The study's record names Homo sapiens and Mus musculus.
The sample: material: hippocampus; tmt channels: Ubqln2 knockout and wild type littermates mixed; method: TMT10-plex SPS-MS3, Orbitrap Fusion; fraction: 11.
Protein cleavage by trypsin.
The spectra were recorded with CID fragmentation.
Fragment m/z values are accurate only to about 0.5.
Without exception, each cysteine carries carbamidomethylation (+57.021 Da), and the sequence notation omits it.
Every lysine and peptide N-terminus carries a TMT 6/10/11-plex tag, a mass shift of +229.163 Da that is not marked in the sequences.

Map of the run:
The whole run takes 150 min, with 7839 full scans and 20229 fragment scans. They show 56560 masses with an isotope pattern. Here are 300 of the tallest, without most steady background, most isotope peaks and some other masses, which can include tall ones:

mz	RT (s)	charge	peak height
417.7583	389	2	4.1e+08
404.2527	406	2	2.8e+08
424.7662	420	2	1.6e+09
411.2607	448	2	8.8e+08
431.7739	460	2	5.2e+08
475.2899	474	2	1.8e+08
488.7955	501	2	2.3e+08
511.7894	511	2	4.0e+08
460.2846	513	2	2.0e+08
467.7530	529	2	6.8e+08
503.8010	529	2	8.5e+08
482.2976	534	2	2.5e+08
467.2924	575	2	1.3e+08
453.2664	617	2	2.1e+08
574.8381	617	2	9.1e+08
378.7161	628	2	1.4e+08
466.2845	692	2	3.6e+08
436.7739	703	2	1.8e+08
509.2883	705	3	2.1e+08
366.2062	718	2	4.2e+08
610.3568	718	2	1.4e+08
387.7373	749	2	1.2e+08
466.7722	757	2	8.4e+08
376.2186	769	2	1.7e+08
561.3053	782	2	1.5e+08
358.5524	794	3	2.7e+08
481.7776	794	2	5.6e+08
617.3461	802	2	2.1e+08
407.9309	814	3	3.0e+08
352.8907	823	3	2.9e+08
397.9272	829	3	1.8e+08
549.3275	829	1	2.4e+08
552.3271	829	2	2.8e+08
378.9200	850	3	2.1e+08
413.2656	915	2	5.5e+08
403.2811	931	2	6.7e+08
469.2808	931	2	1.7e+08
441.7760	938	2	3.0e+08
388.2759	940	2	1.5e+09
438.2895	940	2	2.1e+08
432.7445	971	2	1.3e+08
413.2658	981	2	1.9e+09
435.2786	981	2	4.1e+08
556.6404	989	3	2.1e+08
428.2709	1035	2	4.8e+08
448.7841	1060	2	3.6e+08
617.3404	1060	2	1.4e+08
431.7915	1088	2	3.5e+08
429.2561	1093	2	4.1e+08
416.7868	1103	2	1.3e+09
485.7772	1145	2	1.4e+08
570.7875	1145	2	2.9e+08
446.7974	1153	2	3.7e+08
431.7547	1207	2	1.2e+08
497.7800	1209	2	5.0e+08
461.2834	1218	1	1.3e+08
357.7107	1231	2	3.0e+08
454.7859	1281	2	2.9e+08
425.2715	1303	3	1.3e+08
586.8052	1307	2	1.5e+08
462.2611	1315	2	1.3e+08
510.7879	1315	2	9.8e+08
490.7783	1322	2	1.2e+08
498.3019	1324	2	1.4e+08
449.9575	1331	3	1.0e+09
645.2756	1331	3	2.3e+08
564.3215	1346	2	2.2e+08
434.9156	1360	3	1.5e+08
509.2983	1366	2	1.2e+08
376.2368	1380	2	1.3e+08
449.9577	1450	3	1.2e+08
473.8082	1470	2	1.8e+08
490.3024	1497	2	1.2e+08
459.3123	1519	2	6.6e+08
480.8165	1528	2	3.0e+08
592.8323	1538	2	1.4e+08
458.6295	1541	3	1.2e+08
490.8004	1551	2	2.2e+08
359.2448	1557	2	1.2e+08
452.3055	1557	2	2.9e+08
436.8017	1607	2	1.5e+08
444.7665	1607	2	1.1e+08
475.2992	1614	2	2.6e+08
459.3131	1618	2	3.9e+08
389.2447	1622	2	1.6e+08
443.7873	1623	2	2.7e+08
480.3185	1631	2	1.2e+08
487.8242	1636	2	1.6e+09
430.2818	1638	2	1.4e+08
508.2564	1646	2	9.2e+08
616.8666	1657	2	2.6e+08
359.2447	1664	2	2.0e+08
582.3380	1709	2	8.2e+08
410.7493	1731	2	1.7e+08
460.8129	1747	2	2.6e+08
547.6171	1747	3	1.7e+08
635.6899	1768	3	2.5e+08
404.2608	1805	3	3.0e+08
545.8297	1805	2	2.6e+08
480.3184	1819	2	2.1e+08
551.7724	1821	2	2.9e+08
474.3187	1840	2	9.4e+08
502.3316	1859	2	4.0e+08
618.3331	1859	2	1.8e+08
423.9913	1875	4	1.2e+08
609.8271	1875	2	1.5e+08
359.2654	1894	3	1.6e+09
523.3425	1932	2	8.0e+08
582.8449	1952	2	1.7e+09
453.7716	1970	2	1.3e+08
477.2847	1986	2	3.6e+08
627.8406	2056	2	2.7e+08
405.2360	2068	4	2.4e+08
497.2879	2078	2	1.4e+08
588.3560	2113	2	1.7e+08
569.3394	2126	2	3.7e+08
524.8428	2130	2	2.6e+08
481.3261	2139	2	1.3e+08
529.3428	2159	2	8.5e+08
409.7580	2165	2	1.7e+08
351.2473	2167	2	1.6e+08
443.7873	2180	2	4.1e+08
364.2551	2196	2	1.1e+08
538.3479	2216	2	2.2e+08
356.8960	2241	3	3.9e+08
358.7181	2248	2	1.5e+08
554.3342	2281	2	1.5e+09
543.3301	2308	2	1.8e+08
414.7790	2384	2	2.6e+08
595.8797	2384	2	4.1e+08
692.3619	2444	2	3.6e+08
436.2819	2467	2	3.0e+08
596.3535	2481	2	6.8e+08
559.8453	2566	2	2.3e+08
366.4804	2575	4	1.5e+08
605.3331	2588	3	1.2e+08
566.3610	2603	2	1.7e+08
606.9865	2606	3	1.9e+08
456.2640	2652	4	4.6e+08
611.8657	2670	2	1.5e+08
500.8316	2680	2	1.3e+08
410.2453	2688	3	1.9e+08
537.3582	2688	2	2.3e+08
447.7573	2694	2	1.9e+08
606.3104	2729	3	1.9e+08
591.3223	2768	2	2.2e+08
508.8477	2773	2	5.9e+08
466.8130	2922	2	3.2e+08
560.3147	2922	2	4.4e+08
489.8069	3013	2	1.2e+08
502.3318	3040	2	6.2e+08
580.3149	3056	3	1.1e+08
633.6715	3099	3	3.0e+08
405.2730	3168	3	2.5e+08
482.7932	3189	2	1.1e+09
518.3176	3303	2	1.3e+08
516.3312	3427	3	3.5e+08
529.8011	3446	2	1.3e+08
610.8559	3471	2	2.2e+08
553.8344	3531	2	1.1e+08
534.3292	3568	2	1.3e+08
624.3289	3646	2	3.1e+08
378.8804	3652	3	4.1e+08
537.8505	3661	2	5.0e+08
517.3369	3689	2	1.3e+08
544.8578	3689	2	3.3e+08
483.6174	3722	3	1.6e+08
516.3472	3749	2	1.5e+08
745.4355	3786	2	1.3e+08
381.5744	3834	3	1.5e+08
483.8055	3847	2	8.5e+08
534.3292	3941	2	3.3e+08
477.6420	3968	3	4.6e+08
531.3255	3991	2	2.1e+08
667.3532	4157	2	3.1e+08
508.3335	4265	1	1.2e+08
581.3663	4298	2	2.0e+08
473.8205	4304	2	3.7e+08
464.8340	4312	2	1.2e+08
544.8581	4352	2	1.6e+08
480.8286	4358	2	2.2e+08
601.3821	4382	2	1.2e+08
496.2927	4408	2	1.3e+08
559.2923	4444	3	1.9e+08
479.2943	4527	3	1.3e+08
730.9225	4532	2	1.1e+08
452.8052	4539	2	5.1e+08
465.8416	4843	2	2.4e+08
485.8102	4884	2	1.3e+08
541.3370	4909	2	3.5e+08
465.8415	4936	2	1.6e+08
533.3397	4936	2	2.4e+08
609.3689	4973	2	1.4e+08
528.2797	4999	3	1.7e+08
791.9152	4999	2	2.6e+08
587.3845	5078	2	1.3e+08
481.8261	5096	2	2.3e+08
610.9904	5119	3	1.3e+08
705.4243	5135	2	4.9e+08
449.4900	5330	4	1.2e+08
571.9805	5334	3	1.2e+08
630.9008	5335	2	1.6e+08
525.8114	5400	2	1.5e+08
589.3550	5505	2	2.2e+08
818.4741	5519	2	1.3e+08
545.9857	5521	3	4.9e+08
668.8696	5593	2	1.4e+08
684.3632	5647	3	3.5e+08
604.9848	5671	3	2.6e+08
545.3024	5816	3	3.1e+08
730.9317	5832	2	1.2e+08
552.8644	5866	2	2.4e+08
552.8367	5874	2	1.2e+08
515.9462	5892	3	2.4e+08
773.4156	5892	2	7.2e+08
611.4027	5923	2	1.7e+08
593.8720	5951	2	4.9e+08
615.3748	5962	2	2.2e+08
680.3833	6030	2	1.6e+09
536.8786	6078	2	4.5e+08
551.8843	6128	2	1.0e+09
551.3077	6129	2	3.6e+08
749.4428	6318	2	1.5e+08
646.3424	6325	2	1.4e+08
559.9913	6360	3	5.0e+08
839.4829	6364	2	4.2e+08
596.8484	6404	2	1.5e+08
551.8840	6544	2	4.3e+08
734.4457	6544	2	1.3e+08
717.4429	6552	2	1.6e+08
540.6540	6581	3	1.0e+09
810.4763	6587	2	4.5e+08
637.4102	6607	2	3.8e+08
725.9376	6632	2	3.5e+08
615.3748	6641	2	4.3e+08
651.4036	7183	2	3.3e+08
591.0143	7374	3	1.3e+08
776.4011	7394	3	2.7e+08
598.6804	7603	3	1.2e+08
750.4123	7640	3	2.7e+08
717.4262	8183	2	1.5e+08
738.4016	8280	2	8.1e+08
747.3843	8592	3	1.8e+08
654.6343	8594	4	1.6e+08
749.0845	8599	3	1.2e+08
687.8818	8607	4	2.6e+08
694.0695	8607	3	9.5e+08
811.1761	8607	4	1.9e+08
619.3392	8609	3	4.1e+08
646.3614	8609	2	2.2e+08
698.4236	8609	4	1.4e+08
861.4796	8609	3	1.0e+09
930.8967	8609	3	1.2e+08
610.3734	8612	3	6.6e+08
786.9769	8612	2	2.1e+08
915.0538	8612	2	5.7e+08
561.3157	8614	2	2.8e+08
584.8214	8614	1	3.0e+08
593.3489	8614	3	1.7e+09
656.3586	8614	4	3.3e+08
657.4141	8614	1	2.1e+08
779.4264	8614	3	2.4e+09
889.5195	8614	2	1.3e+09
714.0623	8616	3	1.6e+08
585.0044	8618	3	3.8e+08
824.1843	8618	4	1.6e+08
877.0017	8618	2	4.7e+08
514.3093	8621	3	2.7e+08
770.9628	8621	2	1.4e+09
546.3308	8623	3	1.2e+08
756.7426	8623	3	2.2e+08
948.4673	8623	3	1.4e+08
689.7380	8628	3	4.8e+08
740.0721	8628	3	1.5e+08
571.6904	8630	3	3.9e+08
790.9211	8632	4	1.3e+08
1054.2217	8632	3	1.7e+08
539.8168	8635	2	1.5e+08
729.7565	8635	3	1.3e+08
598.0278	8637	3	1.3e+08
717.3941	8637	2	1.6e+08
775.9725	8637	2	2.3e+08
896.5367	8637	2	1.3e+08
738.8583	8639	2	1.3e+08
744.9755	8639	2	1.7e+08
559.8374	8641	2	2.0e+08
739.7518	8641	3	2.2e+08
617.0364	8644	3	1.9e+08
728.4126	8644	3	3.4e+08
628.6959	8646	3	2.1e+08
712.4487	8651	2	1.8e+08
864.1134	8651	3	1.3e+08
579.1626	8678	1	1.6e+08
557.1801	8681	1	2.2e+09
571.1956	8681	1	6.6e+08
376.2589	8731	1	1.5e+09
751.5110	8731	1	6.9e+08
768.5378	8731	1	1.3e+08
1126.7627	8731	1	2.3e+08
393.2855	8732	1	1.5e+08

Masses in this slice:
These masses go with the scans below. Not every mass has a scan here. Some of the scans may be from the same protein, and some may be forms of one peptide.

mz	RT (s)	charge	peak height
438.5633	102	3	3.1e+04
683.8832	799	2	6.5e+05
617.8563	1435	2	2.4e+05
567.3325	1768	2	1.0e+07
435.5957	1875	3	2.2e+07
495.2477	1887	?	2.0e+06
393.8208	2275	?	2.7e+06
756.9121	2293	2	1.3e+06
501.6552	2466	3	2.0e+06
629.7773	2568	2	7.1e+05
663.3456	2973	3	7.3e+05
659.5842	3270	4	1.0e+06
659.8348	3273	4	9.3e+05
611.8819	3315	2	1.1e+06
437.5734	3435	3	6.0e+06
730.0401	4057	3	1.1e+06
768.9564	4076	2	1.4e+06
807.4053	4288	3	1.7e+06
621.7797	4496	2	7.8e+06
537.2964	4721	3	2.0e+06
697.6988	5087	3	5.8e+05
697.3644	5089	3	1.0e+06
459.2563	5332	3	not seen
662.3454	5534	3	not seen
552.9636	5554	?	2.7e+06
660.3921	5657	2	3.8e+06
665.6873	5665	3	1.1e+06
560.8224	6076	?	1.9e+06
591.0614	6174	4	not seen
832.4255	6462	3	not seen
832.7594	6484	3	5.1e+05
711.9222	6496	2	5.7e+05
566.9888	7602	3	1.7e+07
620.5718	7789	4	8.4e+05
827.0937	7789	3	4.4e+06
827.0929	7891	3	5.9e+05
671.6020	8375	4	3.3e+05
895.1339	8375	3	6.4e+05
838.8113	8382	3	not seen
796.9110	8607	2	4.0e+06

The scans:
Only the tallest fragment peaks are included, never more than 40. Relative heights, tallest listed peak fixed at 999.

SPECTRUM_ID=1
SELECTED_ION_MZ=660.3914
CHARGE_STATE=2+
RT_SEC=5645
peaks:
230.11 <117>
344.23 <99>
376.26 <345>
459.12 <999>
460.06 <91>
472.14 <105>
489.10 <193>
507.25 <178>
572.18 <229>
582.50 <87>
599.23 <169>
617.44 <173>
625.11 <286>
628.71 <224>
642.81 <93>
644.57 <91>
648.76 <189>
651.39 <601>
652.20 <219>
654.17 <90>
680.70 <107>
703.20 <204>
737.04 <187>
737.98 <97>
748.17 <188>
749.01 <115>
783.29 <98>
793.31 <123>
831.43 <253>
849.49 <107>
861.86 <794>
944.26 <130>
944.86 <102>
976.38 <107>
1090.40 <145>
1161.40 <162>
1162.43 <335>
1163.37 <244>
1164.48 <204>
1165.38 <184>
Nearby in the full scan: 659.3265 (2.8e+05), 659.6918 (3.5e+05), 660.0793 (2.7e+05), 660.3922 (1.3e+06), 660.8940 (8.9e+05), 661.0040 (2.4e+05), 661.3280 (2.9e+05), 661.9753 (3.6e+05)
Top candidate: NDLMQLK - confident
Fragment ions: 459.12 b(2), 861.86 y(5), 651.39 p-H2O^2+, 376.26 y(1), 831.43 b(5), 572.18 b(3), 703.20 b(4), 489.10 y(2), 748.17 y(4), 617.44 y(3), 599.23 y(3)-H2O, 944.26 b(6), 749.01 y(4) iso1, 976.38 y(6), 472.14 y(2)-NH3, 344.23 b(1), 460.06 b(2) iso1

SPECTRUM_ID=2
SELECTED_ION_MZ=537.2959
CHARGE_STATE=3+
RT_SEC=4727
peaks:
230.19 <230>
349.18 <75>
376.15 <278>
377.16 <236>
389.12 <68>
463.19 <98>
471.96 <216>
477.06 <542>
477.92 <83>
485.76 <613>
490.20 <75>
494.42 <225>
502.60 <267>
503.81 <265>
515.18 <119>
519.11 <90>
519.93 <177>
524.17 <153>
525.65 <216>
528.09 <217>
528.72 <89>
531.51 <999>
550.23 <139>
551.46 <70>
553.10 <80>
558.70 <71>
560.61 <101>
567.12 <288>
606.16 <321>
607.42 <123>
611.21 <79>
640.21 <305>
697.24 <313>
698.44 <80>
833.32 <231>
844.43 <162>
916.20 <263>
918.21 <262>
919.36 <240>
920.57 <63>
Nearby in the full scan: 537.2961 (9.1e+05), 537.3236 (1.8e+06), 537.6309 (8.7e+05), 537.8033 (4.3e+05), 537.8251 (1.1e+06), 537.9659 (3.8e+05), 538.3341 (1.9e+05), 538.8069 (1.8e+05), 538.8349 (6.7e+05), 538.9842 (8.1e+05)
Top candidate: NFDINHYTK - confident
Fragment ions: 531.51 p-H2O^3+, 485.76 b(6)^2+, 477.06 y(2), 606.16 b(3), 640.21 y(3), 567.12 b(7)^2+, 376.15 y(1), 502.60 y(6)^2+, 833.32 b(5), 560.61 y(7)^2+, 463.19 a(2), 477.92 y(2) iso1, 389.12 y(4)^2+

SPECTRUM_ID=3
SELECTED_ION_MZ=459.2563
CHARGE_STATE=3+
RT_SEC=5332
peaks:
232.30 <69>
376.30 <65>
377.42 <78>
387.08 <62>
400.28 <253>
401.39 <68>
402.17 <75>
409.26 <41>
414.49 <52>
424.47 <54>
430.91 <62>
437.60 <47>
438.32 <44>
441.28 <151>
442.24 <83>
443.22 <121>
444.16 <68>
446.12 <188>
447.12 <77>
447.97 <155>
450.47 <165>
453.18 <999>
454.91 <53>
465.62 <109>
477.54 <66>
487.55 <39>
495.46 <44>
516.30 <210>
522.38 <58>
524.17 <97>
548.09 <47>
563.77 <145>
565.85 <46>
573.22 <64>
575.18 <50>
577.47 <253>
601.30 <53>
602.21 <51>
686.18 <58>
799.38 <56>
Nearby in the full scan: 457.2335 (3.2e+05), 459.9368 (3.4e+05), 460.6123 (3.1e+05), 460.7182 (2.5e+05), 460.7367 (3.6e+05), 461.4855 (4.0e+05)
Top candidate: SGPASGLMTLGR - probable
Fragment ions: 453.18 y(9)^2+, 400.28 b(7)^2+, 577.47 y(5), 516.30 b(9)^2+, 446.12 y(4), 443.22 a(3), 465.62 b(8)^2+, 447.12 y(4) iso1, 232.30 y(2)

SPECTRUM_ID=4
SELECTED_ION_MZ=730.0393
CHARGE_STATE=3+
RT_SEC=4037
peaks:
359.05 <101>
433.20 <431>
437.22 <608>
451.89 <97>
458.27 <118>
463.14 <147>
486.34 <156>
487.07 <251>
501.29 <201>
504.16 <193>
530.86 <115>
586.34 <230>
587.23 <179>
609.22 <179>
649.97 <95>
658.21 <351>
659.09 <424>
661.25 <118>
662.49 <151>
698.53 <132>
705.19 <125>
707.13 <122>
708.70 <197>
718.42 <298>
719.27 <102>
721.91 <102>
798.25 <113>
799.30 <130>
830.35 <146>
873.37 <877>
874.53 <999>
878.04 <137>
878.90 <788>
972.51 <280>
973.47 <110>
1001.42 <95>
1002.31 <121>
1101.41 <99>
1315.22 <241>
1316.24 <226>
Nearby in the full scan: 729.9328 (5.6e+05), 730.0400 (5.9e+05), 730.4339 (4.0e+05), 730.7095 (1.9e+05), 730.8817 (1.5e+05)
Top candidate: N[+0.9840]SDPWAASQQPASNAGK - probable
Fragment ions: 873.37 y(7), 878.90 y(15)^2+, 437.22 y(7)^2+, 433.20 y(2), 658.21 b(10)^2+, 972.51 b(7), 501.29 y(8)^2+, 504.16 y(3), 609.22 y(10)^2+, 830.35 b(5), 705.19 y(5), 707.13 b(11)^2+, 973.47 b(7) iso1, 1001.42 y(8)

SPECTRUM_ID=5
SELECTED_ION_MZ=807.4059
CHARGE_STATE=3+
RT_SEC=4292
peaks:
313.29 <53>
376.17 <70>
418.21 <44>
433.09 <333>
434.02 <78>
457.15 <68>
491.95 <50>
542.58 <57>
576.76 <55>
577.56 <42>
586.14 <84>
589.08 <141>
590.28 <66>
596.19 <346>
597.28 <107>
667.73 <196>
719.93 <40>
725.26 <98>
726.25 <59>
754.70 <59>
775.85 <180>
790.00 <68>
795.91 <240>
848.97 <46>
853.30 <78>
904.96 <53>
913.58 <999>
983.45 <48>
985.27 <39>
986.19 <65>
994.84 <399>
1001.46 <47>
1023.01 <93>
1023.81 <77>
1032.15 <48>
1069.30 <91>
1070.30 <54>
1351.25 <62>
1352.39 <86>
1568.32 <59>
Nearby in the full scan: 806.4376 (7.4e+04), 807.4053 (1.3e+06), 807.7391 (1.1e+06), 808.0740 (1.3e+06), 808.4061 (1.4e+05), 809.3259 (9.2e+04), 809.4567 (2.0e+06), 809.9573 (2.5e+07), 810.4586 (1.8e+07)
Top candidate: GSSQPNLSTSYSEQEYGK - confident
Fragment ions: 913.58 b(7), 994.84 b(16)^2+, 596.19 y(3), 433.09 y(2) or a(3), 667.73 b(11)-H2O^2+ or b(11)-NH3^2+, 775.85 b(13)-H2O^2+ or b(13)-NH3^2+, 589.08 b(4), 597.28 y(3) iso1, 725.26 y(4), 1023.01 b(17)^2+, 1069.30 y(7), 586.14 b(10)-H2O^2+ or b(10)-NH3^2+, 853.30 y(5), 376.17 y(1), 590.28 b(4) iso1, 726.25 y(4) iso1, 754.70 y(11)^2+, 1070.30 y(7) iso1, 983.45 b(8)-NH3, 719.93 b(12)^2+, 985.27 b(16)-H2O^2+

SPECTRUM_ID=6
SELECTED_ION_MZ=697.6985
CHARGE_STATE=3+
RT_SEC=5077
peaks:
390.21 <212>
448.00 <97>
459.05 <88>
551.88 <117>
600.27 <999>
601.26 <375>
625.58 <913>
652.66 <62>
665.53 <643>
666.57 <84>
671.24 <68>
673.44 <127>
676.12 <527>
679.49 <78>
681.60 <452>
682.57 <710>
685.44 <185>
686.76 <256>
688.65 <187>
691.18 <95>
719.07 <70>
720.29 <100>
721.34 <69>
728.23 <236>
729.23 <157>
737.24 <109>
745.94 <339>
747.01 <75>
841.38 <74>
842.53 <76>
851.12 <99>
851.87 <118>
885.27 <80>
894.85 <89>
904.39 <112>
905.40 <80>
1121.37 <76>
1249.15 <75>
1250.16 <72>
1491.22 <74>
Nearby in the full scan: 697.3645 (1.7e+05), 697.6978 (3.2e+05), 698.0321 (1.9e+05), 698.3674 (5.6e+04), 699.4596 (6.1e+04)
Top candidate: TGAM[+15.9949]LGQSEELQPLSQR at M+1 - confident
Fragment ions: 600.27 y(5), 625.58 b(10)^2+, 681.60 b(11)^2+, 601.26 y(5) iso1, 745.94 b(12)^2+, 686.76 y(12)^2+, 728.23 y(6), 390.21 y(3), 851.87 y(15)^2+, 551.88 b(9)-H2O^2+, 904.39 b(7), 737.24 b(12)-H2O^2+ or b(12)-NH3^2+, 851.12 b(14)^2+, 894.85 b(15)^2+, 459.05 b(3), 905.40 b(7) iso1, 885.27 b(15)-H2O^2+, 841.38 y(7)

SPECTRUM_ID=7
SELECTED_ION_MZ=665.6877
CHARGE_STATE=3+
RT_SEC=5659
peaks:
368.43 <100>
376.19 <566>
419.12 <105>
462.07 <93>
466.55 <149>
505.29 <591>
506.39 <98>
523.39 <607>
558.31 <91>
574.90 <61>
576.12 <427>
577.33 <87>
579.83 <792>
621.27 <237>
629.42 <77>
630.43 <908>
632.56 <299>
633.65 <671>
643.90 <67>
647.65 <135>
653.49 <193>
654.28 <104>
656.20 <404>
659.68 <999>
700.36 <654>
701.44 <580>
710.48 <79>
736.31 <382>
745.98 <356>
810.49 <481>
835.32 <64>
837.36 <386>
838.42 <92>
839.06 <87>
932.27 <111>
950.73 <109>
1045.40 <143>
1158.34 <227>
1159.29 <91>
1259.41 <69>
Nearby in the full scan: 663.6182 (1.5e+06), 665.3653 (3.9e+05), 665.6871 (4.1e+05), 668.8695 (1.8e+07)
Top candidate: ESADTQALLTCAEK - confident
Fragment ions: 659.68 p-H2O^3+, 630.43 b(10)^2+, 579.83 b(9)^2+, 523.39 b(8)^2+, 505.29 y(2), 376.19 y(1), 810.49 b(13)^2+, 576.12 y(3), 837.36 y(5), 736.31 y(4), 745.98 b(12)^2+, 621.27 b(10)-H2O^2+, 1158.34 b(9), 466.55 b(7)^2+, 1045.40 b(8), 932.27 b(7), 419.12 y(5)^2+, 506.39 y(2) iso1, 838.42 y(5) iso1, 558.31 y(3)-H2O, 1159.29 b(9) iso1, 710.48 b(11)^2+, 1259.41 b(10)

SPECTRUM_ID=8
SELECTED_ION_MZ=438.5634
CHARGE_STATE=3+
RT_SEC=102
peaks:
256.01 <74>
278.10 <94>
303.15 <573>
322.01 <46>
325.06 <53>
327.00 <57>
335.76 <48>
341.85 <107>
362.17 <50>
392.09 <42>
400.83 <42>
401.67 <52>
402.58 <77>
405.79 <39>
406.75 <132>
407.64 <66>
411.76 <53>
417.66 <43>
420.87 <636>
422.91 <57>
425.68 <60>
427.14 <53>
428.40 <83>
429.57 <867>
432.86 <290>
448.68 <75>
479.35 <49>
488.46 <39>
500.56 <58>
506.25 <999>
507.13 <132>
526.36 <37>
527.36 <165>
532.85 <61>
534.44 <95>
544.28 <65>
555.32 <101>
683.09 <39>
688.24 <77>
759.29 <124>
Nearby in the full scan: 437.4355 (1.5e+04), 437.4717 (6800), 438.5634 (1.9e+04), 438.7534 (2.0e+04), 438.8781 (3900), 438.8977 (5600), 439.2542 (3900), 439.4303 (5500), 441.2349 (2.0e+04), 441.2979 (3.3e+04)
Top candidate: VQSSGAHDQR - probable
Fragment ions: 506.25 b(8)^2+, 429.57 y(8)^2+, 303.15 y(2), 432.86 p-H2O^3+, 527.36 b(3)-NH3, 759.29 b(6), 555.32 y(4), 278.10 y(4)^2+, 688.24 b(5), 448.68 b(7)^2+, 544.28 b(3), 526.36 b(3)-H2O

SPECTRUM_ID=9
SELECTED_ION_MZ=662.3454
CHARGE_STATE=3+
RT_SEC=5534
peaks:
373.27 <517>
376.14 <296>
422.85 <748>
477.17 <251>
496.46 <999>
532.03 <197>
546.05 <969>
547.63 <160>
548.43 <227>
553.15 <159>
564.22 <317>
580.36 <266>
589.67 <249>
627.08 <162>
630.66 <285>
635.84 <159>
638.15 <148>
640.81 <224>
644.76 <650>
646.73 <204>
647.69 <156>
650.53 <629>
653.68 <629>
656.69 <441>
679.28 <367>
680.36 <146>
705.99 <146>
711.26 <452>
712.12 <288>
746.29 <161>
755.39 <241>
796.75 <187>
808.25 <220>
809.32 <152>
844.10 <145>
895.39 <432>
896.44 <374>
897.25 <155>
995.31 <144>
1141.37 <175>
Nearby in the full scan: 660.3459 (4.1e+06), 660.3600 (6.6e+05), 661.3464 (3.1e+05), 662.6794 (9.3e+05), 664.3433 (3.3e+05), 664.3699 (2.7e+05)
Top candidate: FACHVFVSEDSTK - confident
Fragment ions: 496.46 b(6)^2+, 546.05 b(7)^2+, 422.85 b(5)^2+, 644.76 b(9)-H2O^2+, 653.68 b(9)^2+, 373.27 b(4)^2+, 711.26 b(10)^2+, 895.39 y(6), 679.28 y(4), 564.22 y(3), 376.14 y(1), 580.36 b(8)-H2O^2+, 477.17 y(2), 589.67 b(8)^2+, 808.25 y(5), 1141.37 y(8), 680.36 y(4) iso1

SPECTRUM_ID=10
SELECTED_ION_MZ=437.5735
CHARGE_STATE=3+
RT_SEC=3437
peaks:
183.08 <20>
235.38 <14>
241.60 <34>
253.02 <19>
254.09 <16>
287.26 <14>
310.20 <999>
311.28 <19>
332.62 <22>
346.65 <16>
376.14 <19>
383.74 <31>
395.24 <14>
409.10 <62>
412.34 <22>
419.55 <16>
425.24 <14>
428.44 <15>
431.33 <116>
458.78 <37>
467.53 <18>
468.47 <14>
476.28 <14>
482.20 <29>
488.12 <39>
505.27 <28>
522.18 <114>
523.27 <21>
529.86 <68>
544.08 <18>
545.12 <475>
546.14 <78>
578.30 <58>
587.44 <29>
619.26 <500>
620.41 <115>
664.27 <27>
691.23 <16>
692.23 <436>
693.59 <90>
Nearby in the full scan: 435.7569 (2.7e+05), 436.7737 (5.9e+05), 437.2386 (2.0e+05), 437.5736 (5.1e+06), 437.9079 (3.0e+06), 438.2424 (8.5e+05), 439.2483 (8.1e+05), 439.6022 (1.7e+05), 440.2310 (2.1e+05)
Top candidate: M[+15.9949]AGSVDEK - possible
Fragment ions: 458.78 y(7)-H2O^2+

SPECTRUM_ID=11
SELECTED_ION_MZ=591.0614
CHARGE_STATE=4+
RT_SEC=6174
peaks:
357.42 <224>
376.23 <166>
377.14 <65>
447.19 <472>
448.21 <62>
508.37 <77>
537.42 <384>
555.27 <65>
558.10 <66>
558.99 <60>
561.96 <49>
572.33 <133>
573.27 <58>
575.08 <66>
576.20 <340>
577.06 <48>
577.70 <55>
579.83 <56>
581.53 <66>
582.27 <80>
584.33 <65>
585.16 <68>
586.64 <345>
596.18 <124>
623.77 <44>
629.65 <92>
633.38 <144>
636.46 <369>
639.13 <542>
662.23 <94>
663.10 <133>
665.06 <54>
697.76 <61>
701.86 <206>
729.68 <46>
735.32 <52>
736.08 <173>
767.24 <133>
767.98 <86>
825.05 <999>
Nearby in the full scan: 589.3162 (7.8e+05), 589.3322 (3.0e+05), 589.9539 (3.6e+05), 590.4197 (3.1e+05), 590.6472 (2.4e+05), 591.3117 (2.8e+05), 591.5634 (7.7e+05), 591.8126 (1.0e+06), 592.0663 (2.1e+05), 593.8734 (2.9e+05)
Top candidate: RPFSQGLQQMMDHEAK - confident
Fragment ions: 825.05 b(12)^2+, 639.13 b(14)^3+, 447.19 y(2), 636.46 b(9)^2+, 586.64 p-H2O^4+, 576.20 y(3), 357.42 y(4)^2+, 701.86 b(10)^2+, 376.23 y(1), 572.33 b(8)^2+, 767.24 b(11)^2+, 596.18 b(13)^3+, 508.37 b(7)^2+, 448.21 y(2) iso1, 577.06 y(3) iso1

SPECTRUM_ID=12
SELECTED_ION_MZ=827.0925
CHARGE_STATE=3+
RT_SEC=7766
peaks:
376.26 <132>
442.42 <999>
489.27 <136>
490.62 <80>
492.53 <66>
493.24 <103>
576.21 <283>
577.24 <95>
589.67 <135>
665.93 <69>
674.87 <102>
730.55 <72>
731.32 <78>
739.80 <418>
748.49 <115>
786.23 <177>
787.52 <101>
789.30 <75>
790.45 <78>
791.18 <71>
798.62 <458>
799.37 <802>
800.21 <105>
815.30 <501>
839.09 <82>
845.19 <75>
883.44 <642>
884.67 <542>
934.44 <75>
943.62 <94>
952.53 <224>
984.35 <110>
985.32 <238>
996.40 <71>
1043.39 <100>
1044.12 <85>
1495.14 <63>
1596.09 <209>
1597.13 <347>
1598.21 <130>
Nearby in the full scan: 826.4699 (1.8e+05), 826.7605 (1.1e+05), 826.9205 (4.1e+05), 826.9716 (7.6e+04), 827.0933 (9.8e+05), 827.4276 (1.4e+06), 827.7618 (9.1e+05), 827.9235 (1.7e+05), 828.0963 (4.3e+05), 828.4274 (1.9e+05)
Top candidate: AGSDGDIMDSSTETPPISIK - probable
Fragment ions: 442.42 y(6)^2+, 883.44 y(6), 798.62 b(14)^2+, 739.80 b(13)-H2O^2+ or b(13)-NH3^2+, 576.21 y(3), 952.53 b(17)^2+, 786.23 y(5), 489.27 y(2), 589.67 b(10)^2+, 376.26 y(1), 748.49 b(13)^2+, 984.35 y(7), 493.24 y(7)^2+, 674.87 b(12)-H2O^2+, 1043.39 b(19)-H2O^2+, 577.24 y(3) iso1, 943.62 b(17)-H2O^2+, 845.19 b(7), 996.40 b(18)^2+

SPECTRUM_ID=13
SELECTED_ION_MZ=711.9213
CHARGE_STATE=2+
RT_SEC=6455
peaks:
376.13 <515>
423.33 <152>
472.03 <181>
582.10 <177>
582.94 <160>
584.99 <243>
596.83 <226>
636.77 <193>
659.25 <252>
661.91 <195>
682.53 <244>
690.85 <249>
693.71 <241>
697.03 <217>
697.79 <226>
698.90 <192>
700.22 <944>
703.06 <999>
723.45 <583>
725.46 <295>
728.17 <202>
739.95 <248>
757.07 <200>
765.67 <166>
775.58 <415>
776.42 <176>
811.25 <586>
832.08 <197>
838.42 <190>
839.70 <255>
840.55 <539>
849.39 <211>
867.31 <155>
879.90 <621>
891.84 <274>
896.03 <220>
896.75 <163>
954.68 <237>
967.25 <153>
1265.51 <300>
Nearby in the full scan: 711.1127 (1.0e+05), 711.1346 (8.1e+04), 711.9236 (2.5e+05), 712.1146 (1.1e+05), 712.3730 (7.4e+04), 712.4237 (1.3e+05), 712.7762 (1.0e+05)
Top candidate: NQIDLSFK - probable
Fragment ions: 703.06 p-H2O^2+, 700.22 b(4), 723.45 y(4), 376.13 y(1), 584.99 b(3), 838.42 y(5), 472.03 b(2)

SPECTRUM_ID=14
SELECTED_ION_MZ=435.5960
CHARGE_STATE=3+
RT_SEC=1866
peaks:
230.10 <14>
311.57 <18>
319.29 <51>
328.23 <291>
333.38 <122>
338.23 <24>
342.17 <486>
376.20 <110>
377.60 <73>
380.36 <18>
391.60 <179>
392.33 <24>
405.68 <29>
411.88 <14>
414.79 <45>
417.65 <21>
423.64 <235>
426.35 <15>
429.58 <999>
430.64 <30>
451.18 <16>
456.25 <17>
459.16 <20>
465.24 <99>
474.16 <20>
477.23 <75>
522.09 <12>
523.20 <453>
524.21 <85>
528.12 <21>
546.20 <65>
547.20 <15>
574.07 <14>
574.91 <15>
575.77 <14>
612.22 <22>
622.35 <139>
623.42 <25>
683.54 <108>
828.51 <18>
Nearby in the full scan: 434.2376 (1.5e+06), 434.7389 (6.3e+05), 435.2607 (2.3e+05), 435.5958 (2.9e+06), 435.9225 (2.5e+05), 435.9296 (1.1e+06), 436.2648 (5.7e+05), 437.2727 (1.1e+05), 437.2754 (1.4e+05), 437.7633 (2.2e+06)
Top candidate: TQSHVFK - confident
Fragment ions: 429.58 p-H2O^3+, 342.17 b(4)^2+, 523.20 y(2), 423.64 y(5)^2+, 391.60 b(5)^2+, 622.35 y(3), 333.38 b(4)-H2O^2+, 376.20 y(1), 465.24 b(6)^2+, 524.21 y(2) iso1, 546.20 b(3), 414.79 y(5)-H2O^2+, 623.42 y(3) iso1, 459.16 b(2), 547.20 b(3) iso1

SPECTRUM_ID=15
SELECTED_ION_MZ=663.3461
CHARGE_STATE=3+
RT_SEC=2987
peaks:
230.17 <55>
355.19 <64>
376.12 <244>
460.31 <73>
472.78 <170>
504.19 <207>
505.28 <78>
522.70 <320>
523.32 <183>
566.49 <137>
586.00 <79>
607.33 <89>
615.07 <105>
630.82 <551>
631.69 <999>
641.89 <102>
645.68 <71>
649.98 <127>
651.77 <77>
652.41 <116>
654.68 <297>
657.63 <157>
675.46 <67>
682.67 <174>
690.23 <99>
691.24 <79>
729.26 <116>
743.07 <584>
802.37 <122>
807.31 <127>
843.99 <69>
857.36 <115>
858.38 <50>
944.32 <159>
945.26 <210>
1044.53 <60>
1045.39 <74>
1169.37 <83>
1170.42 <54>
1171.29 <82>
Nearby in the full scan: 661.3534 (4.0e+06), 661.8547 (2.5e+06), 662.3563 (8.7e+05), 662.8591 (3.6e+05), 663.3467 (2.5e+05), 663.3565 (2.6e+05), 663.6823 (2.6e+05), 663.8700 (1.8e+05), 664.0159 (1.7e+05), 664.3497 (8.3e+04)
Top candidate: GQEGQQSPEQWQK - confident
Fragment ions: 743.07 b(11)^2+, 630.82 y(8)^2+, 522.70 y(6)^2+, 376.12 y(1), 504.19 y(2), 472.78 b(7)^2+, 944.32 b(7), 566.49 y(7)^2+, 649.98 b(10)^2+, 807.31 b(12)^2+, 729.26 b(5), 857.36 b(6), 690.23 y(3), 586.00 b(9)^2+, 505.28 y(2) iso1, 1044.53 y(6), 858.38 b(6) iso1

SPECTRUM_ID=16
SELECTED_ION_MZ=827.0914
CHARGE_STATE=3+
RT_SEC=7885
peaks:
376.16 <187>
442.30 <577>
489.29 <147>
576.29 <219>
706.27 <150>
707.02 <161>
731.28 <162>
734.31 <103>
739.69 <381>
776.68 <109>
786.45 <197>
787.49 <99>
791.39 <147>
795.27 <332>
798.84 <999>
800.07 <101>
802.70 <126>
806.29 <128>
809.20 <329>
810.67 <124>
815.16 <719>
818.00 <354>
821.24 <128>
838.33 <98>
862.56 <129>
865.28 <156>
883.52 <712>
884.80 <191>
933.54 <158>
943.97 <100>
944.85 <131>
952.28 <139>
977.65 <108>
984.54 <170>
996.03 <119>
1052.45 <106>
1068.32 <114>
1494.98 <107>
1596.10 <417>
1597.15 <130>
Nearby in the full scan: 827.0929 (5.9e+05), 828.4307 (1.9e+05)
The same precursor as scan 12, but 2 min later. The peaks in common include scan 12's b(18)^2+, y(1), y(2), y(3), y(5), y(6), y(6)^2+ and y(7).
Top candidate: AGSDGDIMDSSTETPPISIK - probable
Fragment ions: 798.84 b(14)^2+, 883.52 y(6), 442.30 y(6)^2+, 818.00 y(13)^2+, 576.29 y(3), 786.45 y(5), 376.16 y(1), 984.54 y(7), 489.29 y(2), 952.28 b(17)^2+, 821.24 p-H2O^3+, 996.03 b(18)^2+, 1052.45 b(19)^2+ or y(18)-H2O^2+, 787.49 y(5) iso1, 838.33 b(15)-H2O^2+

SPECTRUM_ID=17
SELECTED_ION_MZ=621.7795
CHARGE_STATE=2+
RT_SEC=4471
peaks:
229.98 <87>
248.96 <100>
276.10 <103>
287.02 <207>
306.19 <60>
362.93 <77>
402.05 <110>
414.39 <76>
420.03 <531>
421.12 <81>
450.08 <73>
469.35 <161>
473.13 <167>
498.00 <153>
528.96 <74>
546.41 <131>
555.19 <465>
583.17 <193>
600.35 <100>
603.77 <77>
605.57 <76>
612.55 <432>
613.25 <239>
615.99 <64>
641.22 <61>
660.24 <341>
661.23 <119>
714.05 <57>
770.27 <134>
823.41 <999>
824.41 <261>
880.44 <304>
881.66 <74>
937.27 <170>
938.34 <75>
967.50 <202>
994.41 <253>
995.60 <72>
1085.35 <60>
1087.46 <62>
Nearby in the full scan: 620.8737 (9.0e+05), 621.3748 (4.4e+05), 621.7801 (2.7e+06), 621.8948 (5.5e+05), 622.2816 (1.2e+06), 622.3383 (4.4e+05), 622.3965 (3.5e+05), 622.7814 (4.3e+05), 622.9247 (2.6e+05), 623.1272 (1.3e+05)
Top candidate: LADMYGGGDD - confident
Fragment ions: 823.41 b(5), 420.03 y(5), 612.55 p-H2O^2+, 660.24 b(4), 880.44 b(6), 824.41 b(5) iso1, 994.41 b(8), 583.17 y(6), 937.27 b(7), 661.23 b(4) iso1, 402.05 y(5)-H2O, 248.96 y(2), 421.12 y(5) iso1, 362.93 y(4), 414.39 b(2), 938.34 b(7) iso1, 995.60 b(8) iso1, 306.19 y(3), 714.05 y(7)

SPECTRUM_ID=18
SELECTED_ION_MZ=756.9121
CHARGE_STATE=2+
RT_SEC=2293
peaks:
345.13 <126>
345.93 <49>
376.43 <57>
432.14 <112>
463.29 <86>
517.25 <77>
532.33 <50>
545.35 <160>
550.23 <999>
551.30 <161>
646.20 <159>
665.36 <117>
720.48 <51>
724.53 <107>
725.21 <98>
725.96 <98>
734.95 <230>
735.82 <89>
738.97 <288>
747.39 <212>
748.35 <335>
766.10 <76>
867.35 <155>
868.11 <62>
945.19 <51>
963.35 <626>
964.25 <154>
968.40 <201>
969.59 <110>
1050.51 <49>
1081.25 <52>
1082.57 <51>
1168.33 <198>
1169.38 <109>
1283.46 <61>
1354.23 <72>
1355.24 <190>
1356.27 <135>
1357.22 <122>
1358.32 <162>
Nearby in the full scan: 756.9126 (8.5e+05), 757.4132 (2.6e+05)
Top candidate: DSLTTTDSSK - confident
Fragment ions: 550.23 y(3), 963.35 b(7), 747.39 b(5), 968.40 y(7), 551.30 y(3) iso1, 545.35 b(3), 646.20 b(4), 867.35 y(6), 964.25 b(7) iso1, 345.13 b(1), 665.36 y(4), 432.14 b(2), 969.59 y(7) iso1, 463.29 y(2), 517.25 a(3), 1050.51 b(8)

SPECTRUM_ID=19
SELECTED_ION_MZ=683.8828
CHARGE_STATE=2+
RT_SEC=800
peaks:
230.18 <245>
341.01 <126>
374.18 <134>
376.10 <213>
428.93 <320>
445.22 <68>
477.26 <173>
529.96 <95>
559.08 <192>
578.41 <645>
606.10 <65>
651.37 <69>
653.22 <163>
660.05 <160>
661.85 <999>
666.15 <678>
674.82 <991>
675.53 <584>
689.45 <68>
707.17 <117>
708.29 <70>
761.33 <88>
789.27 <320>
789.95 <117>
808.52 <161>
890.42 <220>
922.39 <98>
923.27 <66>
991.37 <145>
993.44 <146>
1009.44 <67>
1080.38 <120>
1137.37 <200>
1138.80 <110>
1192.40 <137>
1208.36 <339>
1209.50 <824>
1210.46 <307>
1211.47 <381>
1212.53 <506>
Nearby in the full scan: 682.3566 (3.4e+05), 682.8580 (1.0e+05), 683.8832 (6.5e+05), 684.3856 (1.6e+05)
Top candidate: GSANTETTK - confident
Fragment ions: 674.82 p-H2O^2+, 578.41 y(3), 789.27 b(6), 890.42 b(7), 376.10 y(1), 559.08 b(4), 477.26 y(2), 808.52 y(5), 660.05 b(5), 993.44 y(7), 991.37 b(8), 374.18 b(2), 1080.38 y(8), 707.17 y(4), 922.39 y(6), 761.33 a(6), 708.29 y(4) iso1, 689.45 y(4)-H2O, 445.22 b(3), 923.27 y(6) iso1

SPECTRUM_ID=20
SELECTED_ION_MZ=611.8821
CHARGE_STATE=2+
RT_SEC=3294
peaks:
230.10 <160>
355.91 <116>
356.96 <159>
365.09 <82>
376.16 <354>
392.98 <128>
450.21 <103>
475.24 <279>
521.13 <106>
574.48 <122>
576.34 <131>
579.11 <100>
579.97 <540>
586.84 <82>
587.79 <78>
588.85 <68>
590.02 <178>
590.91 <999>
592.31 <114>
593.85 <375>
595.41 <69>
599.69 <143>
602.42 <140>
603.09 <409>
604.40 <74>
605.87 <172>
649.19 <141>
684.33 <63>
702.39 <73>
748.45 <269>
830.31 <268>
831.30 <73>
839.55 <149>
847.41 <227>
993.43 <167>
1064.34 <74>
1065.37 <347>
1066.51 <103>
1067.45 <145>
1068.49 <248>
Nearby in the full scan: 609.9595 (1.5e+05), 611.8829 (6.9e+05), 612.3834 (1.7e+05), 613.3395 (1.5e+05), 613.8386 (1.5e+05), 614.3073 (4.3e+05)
Top candidate: YGAQVVK - confident
Fragment ions: 603.09 p-H2O^2+, 376.16 y(1), 475.24 y(2), 748.45 b(5), 830.31 y(6) or b(6)-NH3, 847.41 b(6), 649.19 b(4), 392.98 b(1), 574.48 y(3), 521.13 b(3), 450.21 b(2), 365.09 a(1), 702.39 y(4), 684.33 y(4)-H2O

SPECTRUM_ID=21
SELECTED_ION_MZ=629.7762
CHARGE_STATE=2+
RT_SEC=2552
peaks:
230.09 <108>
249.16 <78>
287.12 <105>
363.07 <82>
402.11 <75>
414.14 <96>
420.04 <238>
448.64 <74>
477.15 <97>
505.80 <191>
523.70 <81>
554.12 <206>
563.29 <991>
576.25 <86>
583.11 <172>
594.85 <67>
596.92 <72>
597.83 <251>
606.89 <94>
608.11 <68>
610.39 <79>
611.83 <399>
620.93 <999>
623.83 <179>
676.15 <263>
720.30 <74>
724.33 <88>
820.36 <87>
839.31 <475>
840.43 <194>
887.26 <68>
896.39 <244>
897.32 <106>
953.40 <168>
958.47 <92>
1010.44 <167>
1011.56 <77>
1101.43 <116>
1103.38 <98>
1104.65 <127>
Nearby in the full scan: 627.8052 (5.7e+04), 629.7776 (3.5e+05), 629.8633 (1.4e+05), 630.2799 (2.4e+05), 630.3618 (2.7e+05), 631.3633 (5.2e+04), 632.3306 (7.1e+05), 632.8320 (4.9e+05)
Against scan 17, the neutral mass is about 15.99 Da heavier. Recurring here: scan 17's b(2), y(2), y(4), y(5) and y(6). Moved by the same mass: scan 17's b(4) to 676.15, b(5) to 839.31, b(6) to 896.39, b(7) to 953.40, b(8) to 1010.44.
Top candidate: LADM[+15.9949]YGGGDD - confident
Fragment ions: 620.93 p-H2O^2+, 839.31 b(5), 676.15 b(4), 896.39 b(6), 420.04 y(5), 840.43 b(5) iso1, 583.11 y(6), 953.40 b(7), 1010.44 b(8), 897.32 b(6) iso1, 414.14 b(2), 363.07 y(4), 249.16 y(2), 1011.56 b(8) iso1, 402.11 y(5)-H2O

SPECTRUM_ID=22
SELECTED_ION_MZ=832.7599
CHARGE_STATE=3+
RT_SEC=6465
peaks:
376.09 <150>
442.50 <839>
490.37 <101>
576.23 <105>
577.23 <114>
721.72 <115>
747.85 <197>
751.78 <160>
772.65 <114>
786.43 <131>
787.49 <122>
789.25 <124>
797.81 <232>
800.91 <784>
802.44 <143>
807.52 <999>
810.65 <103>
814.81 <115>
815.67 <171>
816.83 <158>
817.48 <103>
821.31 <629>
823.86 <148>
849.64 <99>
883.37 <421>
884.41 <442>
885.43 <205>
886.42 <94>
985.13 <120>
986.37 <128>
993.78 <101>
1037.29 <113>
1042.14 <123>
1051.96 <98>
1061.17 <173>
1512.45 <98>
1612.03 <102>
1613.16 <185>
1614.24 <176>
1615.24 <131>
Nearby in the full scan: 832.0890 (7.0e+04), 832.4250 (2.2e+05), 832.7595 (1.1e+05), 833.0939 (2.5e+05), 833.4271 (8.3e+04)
Top candidate: AGSDGDIM[+15.9949]DSSTETPPISIK at M+1 - likely
Fragment ions: 442.50 y(6)^2+, 883.37 y(6), 797.81 b(14)-H2O^2+, 376.09 y(1), 786.43 y(5), 576.23 y(3)

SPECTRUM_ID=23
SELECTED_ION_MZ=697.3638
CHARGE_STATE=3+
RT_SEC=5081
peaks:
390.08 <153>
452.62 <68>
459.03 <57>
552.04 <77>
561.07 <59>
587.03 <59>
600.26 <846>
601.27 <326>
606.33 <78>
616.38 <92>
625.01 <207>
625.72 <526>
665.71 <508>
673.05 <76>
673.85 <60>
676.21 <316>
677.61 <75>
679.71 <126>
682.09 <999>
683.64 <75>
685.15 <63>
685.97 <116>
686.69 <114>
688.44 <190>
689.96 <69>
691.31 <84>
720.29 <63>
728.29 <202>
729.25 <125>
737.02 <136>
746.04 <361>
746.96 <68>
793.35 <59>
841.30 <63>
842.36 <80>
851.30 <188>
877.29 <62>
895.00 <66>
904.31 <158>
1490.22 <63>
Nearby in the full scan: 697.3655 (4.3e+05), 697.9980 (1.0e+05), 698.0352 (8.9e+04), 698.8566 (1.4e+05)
Top candidate: TGAM[+15.9949]LGQSEELQPLSQR - confident
Fragment ions: 682.09 b(11)^2+, 600.26 y(5), 625.72 b(10)^2+, 746.04 b(12)^2+, 601.27 y(5) iso1, 728.29 y(6), 851.30 b(14)^2+, 904.31 b(7), 390.08 y(3), 737.02 b(12)-H2O^2+, 729.25 y(6) iso1, 685.97 y(12)^2+, 616.38 b(10)-H2O^2+, 606.33 b(4), 452.62 b(7)^2+, 841.30 y(7), 459.03 b(3)

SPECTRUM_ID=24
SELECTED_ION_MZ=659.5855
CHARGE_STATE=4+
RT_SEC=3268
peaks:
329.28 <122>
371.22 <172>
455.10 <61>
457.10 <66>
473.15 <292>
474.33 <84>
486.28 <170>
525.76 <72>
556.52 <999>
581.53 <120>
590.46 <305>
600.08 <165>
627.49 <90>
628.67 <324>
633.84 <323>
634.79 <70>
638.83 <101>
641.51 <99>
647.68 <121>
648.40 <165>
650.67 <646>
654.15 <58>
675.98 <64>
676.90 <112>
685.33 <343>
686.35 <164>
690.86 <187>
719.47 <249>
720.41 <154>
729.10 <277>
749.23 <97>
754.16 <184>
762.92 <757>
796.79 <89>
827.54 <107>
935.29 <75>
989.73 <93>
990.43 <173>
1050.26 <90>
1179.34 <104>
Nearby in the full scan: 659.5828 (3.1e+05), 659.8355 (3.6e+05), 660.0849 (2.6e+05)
Top candidate: AMGDEDSDESGGGSPKPSPK - confident
Fragment ions: 556.52 y(6)^2+, 762.92 b(14)^2+, 685.33 y(10)^2+, 628.67 y(8)^2+, 633.84 b(10)^2+, 590.46 b(9)^2+, 473.15 y(2), 729.10 y(11)^2+, 719.47 b(13)^2+, 690.86 b(12)^2+, 990.43 b(16)^2+, 600.08 y(7)^2+, 329.28 y(4)^2+, 1179.34 b(9), 1050.26 b(8), 474.33 y(2) iso1, 935.29 b(7), 525.76 b(8)^2+

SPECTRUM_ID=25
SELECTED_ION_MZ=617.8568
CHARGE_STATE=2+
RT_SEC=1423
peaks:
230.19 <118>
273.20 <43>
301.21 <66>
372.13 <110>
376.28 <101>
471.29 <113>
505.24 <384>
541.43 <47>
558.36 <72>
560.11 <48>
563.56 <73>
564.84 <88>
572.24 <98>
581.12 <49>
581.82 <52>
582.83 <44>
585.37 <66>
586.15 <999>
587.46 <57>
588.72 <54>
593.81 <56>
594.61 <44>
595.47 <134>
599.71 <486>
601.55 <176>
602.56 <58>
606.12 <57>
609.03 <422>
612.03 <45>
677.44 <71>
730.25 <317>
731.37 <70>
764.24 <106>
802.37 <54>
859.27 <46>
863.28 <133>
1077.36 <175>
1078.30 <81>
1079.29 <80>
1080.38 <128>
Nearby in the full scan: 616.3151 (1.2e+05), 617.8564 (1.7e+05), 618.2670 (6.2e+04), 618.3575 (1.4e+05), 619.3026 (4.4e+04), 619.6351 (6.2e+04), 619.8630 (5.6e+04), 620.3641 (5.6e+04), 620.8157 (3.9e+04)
Top candidate: AAVSGDEK - confident
Fragment ions: 609.03 p-H2O^2+, 505.24 y(2), 730.25 b(6), 863.28 y(6), 471.29 b(3), 372.13 b(2), 764.24 y(5), 376.28 y(1), 558.36 b(4), 677.44 y(4), 731.37 b(6) iso1, 301.21 b(1), 859.27 b(7), 273.20 a(1)

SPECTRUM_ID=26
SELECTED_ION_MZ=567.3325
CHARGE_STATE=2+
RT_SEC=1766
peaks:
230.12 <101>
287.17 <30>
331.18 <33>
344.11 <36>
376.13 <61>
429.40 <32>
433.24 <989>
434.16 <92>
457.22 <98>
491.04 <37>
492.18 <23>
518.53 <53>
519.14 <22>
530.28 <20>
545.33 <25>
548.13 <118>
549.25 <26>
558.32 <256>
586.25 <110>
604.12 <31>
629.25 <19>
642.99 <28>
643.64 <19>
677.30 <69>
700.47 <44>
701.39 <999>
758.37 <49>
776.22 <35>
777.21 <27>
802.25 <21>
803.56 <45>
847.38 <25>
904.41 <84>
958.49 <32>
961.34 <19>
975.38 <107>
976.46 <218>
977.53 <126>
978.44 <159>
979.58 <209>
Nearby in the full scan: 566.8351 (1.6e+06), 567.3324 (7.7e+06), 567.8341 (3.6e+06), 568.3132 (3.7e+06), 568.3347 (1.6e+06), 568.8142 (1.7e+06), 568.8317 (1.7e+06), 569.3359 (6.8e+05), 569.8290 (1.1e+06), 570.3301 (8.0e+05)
Top candidate: GGLEDGK - confident
Fragment ions: 701.39 b(5), 433.24 y(2), 548.13 y(3), 586.25 b(4), 457.22 b(3), 434.16 y(2) iso1, 677.30 y(4), 376.13 y(1), 758.37 b(6), 344.11 b(2), 287.17 b(1), 549.25 y(3) iso1, 847.38 y(6), 530.28 y(3)-H2O

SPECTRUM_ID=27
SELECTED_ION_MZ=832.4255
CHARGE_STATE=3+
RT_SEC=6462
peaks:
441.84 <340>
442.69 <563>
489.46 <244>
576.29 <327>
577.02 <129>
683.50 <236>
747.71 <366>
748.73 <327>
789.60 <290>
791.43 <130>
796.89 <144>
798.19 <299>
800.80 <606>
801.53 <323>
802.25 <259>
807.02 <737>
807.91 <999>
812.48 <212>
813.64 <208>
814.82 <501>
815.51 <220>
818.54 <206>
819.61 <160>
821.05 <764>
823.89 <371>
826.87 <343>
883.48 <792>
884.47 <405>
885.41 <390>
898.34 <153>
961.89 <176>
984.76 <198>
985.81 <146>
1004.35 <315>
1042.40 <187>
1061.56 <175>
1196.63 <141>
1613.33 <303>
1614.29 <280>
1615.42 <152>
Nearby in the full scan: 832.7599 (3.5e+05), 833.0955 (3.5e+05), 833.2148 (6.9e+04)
Relative to scan 12, the neutral mass is about 16.00 Da heavier. Recurring here: that scan's y(2), y(3), y(6) and y(7). Shifted by that mass, divided by the ion's charge: that scan's b(14)^2+ to 807.02, b(18)^2+ to 1004.35.
Top candidate: AGSDGDIM[+15.9949]DSSTETPPISIK - possible
Fragment ions: 883.48 y(6), 807.02 b(14)^2+, 884.47 y(6) iso1, 576.29 y(3), 1004.35 b(18)^2+, 798.19 b(14)-H2O^2+ or b(14)-NH3^2+, 489.46 y(2), 984.76 y(7), 985.81 y(7) iso1, 1196.63 y(9)-H2O

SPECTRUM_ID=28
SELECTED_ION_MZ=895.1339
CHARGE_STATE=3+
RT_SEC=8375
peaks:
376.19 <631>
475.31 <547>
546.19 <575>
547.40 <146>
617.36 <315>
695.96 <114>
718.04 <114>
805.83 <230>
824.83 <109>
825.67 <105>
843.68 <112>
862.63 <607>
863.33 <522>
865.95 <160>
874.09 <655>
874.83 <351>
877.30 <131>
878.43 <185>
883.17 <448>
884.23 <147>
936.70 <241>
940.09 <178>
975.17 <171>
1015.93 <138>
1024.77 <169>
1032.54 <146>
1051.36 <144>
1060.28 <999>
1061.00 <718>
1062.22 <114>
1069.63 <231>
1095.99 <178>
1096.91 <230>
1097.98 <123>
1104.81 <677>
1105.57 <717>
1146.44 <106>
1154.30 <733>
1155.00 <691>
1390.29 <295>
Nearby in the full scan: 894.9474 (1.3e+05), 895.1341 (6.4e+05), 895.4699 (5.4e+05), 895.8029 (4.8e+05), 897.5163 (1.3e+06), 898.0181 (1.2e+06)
Top candidate: PYVSDSPGQMVSNGVMSTAAVK - confident
Fragment ions: 1154.30 b(21)^2+, 1104.81 b(20)^2+, 874.09 b(15)^2+, 376.19 y(1), 546.19 y(3), 475.31 y(2), 617.36 y(4), 936.70 y(7), 1069.63 b(19)^2+, 878.43 b(6), 940.09 b(16)^2+, 1095.99 b(20)-H2O^2+, 1032.54 b(8), 695.96 b(11)^2+, 824.83 b(14)^2+

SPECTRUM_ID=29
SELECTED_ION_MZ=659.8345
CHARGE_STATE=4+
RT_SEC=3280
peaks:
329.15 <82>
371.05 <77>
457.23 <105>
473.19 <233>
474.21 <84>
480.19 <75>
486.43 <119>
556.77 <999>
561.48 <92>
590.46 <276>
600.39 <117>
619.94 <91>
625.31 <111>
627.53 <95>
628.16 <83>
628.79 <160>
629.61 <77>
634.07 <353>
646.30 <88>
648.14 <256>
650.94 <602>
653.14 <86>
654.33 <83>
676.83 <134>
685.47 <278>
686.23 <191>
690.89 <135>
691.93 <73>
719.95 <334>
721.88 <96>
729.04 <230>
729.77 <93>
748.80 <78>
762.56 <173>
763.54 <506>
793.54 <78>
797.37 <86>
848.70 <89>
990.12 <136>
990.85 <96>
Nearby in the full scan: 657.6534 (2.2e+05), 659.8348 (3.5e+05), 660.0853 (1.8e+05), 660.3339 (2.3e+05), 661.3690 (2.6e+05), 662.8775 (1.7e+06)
Top candidate: AMGDEDSDESGGGSPKPSPK at M+1 - probable
Fragment ions: 556.77 y(6)^2+, 634.07 b(10)^2+, 685.47 y(10)^2+, 473.19 y(2), 729.04 y(11)^2+, 990.12 b(16)^2+, 690.89 b(12)^2+, 486.43 y(11)^3+, 474.21 y(2) iso1, 793.54 y(12)^2+

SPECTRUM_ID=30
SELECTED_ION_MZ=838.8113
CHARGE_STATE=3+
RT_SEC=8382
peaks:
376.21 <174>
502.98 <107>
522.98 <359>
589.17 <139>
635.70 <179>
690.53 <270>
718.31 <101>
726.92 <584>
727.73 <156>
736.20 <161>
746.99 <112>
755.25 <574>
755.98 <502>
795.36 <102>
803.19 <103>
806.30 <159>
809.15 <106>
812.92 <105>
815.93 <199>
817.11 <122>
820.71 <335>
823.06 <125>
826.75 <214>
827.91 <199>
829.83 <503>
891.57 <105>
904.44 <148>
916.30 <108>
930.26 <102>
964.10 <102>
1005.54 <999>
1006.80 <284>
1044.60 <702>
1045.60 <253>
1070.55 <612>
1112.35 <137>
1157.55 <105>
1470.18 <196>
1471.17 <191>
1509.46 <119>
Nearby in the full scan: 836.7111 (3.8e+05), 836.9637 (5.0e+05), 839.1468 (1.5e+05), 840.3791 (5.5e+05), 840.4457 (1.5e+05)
Top candidate: GSTTGLSATPPASLPGSLTNVK - probable
Fragment ions: 1005.54 b(9), 1044.60 y(8), 1070.55 b(21)^2+, 726.92 b(14)-H2O^2+, 755.25 y(13)^2+, 522.98 y(8)^2+, 690.53 y(4), 1045.60 y(8) iso1, 635.70 b(12)^2+, 376.21 y(1), 736.20 b(14)^2+, 806.30 y(14)^2+, 904.44 b(8), 589.17 y(3), 1157.55 y(9), 812.92 b(16)^2+, 718.31 a(6)

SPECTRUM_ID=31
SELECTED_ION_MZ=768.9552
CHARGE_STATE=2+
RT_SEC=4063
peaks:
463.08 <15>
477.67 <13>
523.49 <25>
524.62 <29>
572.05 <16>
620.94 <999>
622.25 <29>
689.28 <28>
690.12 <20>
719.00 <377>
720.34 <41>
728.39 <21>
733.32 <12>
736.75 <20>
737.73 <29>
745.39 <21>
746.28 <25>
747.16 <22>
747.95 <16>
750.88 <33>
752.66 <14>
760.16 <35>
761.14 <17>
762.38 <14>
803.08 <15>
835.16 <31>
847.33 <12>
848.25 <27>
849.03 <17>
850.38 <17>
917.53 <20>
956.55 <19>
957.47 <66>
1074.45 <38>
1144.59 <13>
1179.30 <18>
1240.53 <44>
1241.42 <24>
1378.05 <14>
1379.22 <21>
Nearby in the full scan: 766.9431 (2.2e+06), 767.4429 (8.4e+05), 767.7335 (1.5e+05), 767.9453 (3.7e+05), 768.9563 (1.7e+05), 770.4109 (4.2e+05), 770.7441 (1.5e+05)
Top candidate: EDFLNLISK - likely
Fragment ions: 620.94 b(3), 1074.45 b(7), 689.28 y(4), 848.25 b(5)

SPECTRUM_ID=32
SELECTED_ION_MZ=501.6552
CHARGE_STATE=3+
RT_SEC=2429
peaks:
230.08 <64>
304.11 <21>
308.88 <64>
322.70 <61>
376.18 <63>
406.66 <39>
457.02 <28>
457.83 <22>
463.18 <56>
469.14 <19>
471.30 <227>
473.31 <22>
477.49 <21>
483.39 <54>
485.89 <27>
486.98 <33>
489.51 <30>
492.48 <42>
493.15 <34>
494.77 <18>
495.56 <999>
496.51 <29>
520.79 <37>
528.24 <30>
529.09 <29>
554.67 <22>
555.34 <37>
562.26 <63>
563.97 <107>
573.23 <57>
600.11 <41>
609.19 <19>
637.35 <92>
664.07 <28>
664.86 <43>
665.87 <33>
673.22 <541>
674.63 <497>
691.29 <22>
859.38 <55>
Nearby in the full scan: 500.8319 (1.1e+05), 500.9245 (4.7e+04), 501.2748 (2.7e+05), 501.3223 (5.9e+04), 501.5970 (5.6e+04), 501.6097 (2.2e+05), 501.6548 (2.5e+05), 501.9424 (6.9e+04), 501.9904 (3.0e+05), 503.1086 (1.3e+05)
Top candidate: GKPAEVSK - confident
Fragment ions: 495.56 p-H2O^3+, 471.30 b(5)^2+, 563.97 b(7)^2+, 562.26 y(3), 376.18 y(1), 463.18 y(2), 859.38 y(6), 520.79 b(6)^2+, 691.29 y(4)

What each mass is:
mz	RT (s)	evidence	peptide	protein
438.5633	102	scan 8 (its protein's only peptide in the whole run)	VQSSGAHDQR	Rgs14 (rests on one peptide)
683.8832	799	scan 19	GSANTETTK	Vdac1
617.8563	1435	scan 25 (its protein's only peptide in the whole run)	AAVSGDEK	Ift140 (rests on one peptide)
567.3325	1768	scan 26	GGLEDGK	Dlgap4
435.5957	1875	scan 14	TQSHVFK	Calcoco1
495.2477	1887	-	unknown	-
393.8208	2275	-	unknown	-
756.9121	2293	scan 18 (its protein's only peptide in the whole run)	DSLTTTDSSK	Pcm1 (rests on one peptide)
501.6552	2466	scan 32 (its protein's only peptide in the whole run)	GKPAEVSK	Rapgef1 (rests on one peptide)
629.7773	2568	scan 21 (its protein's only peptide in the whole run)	LADM[+15.9949]YGGGDD	Cdh2 (rests on one peptide)
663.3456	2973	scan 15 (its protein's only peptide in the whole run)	GQEGQQSPEQWQK	Kcnt2 (rests on one peptide)
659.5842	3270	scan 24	AMGDEDSDESGGGSPKPSPK	Dlgap4
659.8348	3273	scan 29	AMGDEDSDESGGGSPKPSPK at M+1	Dlgap4
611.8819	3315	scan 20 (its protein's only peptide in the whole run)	YGAQVVK	Btbd9 (rests on one peptide)
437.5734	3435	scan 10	M[+15.9949]AGSVDEK (uncertain)	-
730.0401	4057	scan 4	N[+0.9840]SDPWAASQQPASNAGK	Epn2
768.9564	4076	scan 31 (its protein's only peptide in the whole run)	EDFLNLISK (uncertain)	Jhy, if the peptide is right (rests on one peptide)
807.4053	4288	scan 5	GSSQPNLSTSYSEQEYGK	Epn2
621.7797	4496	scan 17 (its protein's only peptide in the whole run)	LADMYGGGDD	Cdh2 (rests on one peptide)
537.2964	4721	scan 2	NFDINHYTK	Vps50
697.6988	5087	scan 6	TGAM[+15.9949]LGQSEELQPLSQR at M+1	Epn2
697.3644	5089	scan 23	TGAM[+15.9949]LGQSEELQPLSQR	Epn2
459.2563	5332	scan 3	SGPASGLMTLGR	Dlgap4
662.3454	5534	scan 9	FACHVFVSEDSTK	Mapk8ip1
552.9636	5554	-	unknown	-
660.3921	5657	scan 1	NDLMQLK	Calcoco1
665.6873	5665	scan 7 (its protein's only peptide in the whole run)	ESADTQALLTCAEK	Tmem44 (rests on one peptide)
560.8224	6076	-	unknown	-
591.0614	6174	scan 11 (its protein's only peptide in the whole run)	RPFSQGLQQMMDHEAK	Spg7 (rests on one peptide)
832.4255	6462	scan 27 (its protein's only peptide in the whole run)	AGSDGDIM[+15.9949]DSSTETPPISIK (uncertain)	Carmil2, if the peptide is right (rests on one peptide)
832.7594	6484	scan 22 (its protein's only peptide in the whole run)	AGSDGDIM[+15.9949]DSSTETPPISIK at M+1 (uncertain)	Carmil2, if the peptide is right (rests on one peptide)
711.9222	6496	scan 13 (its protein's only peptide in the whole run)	NQIDLSFK	Glmn (rests on one peptide)
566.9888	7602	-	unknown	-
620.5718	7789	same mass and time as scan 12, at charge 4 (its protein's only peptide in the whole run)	AGSDGDIMDSSTETPPISIK	Carmil2 (rests on one peptide)
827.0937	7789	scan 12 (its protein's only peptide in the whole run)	AGSDGDIMDSSTETPPISIK	Carmil2 (rests on one peptide)
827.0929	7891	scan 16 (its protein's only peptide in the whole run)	AGSDGDIMDSSTETPPISIK	Carmil2 (rests on one peptide)
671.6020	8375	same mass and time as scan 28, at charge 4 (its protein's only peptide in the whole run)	PYVSDSPGQMVSNGVMSTAAVK	Btbd8 (rests on one peptide)
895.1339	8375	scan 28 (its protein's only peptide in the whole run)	PYVSDSPGQMVSNGVMSTAAVK	Btbd8 (rests on one peptide)
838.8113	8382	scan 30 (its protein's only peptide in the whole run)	GSTTGLSATPPASLPGSLTNVK	Braf (rests on one peptide)
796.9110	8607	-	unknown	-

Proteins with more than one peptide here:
- Scans 1 and 14: 2 peptides of Calcium-binding and coiled-coil domain-containing protein 1 (Calcoco1, Q8CGU1). These scans cover residues 161-167 and 445-451 of its 691 residues.
- Scans 3, 24, 26 and 29: 3 peptides of Disks large-associated protein 4 (Dlgap4, B1AZP2). These scans cover residues 172-178, 220-231 and 371-390 of its 992 residues.
- Scans 4, 5, 6 and 23: 3 peptides of MKIAA1065 protein (Epn2, Q69ZS5). These scans cover residues 189-206, 228-244 and 431-447 of its 658 residues.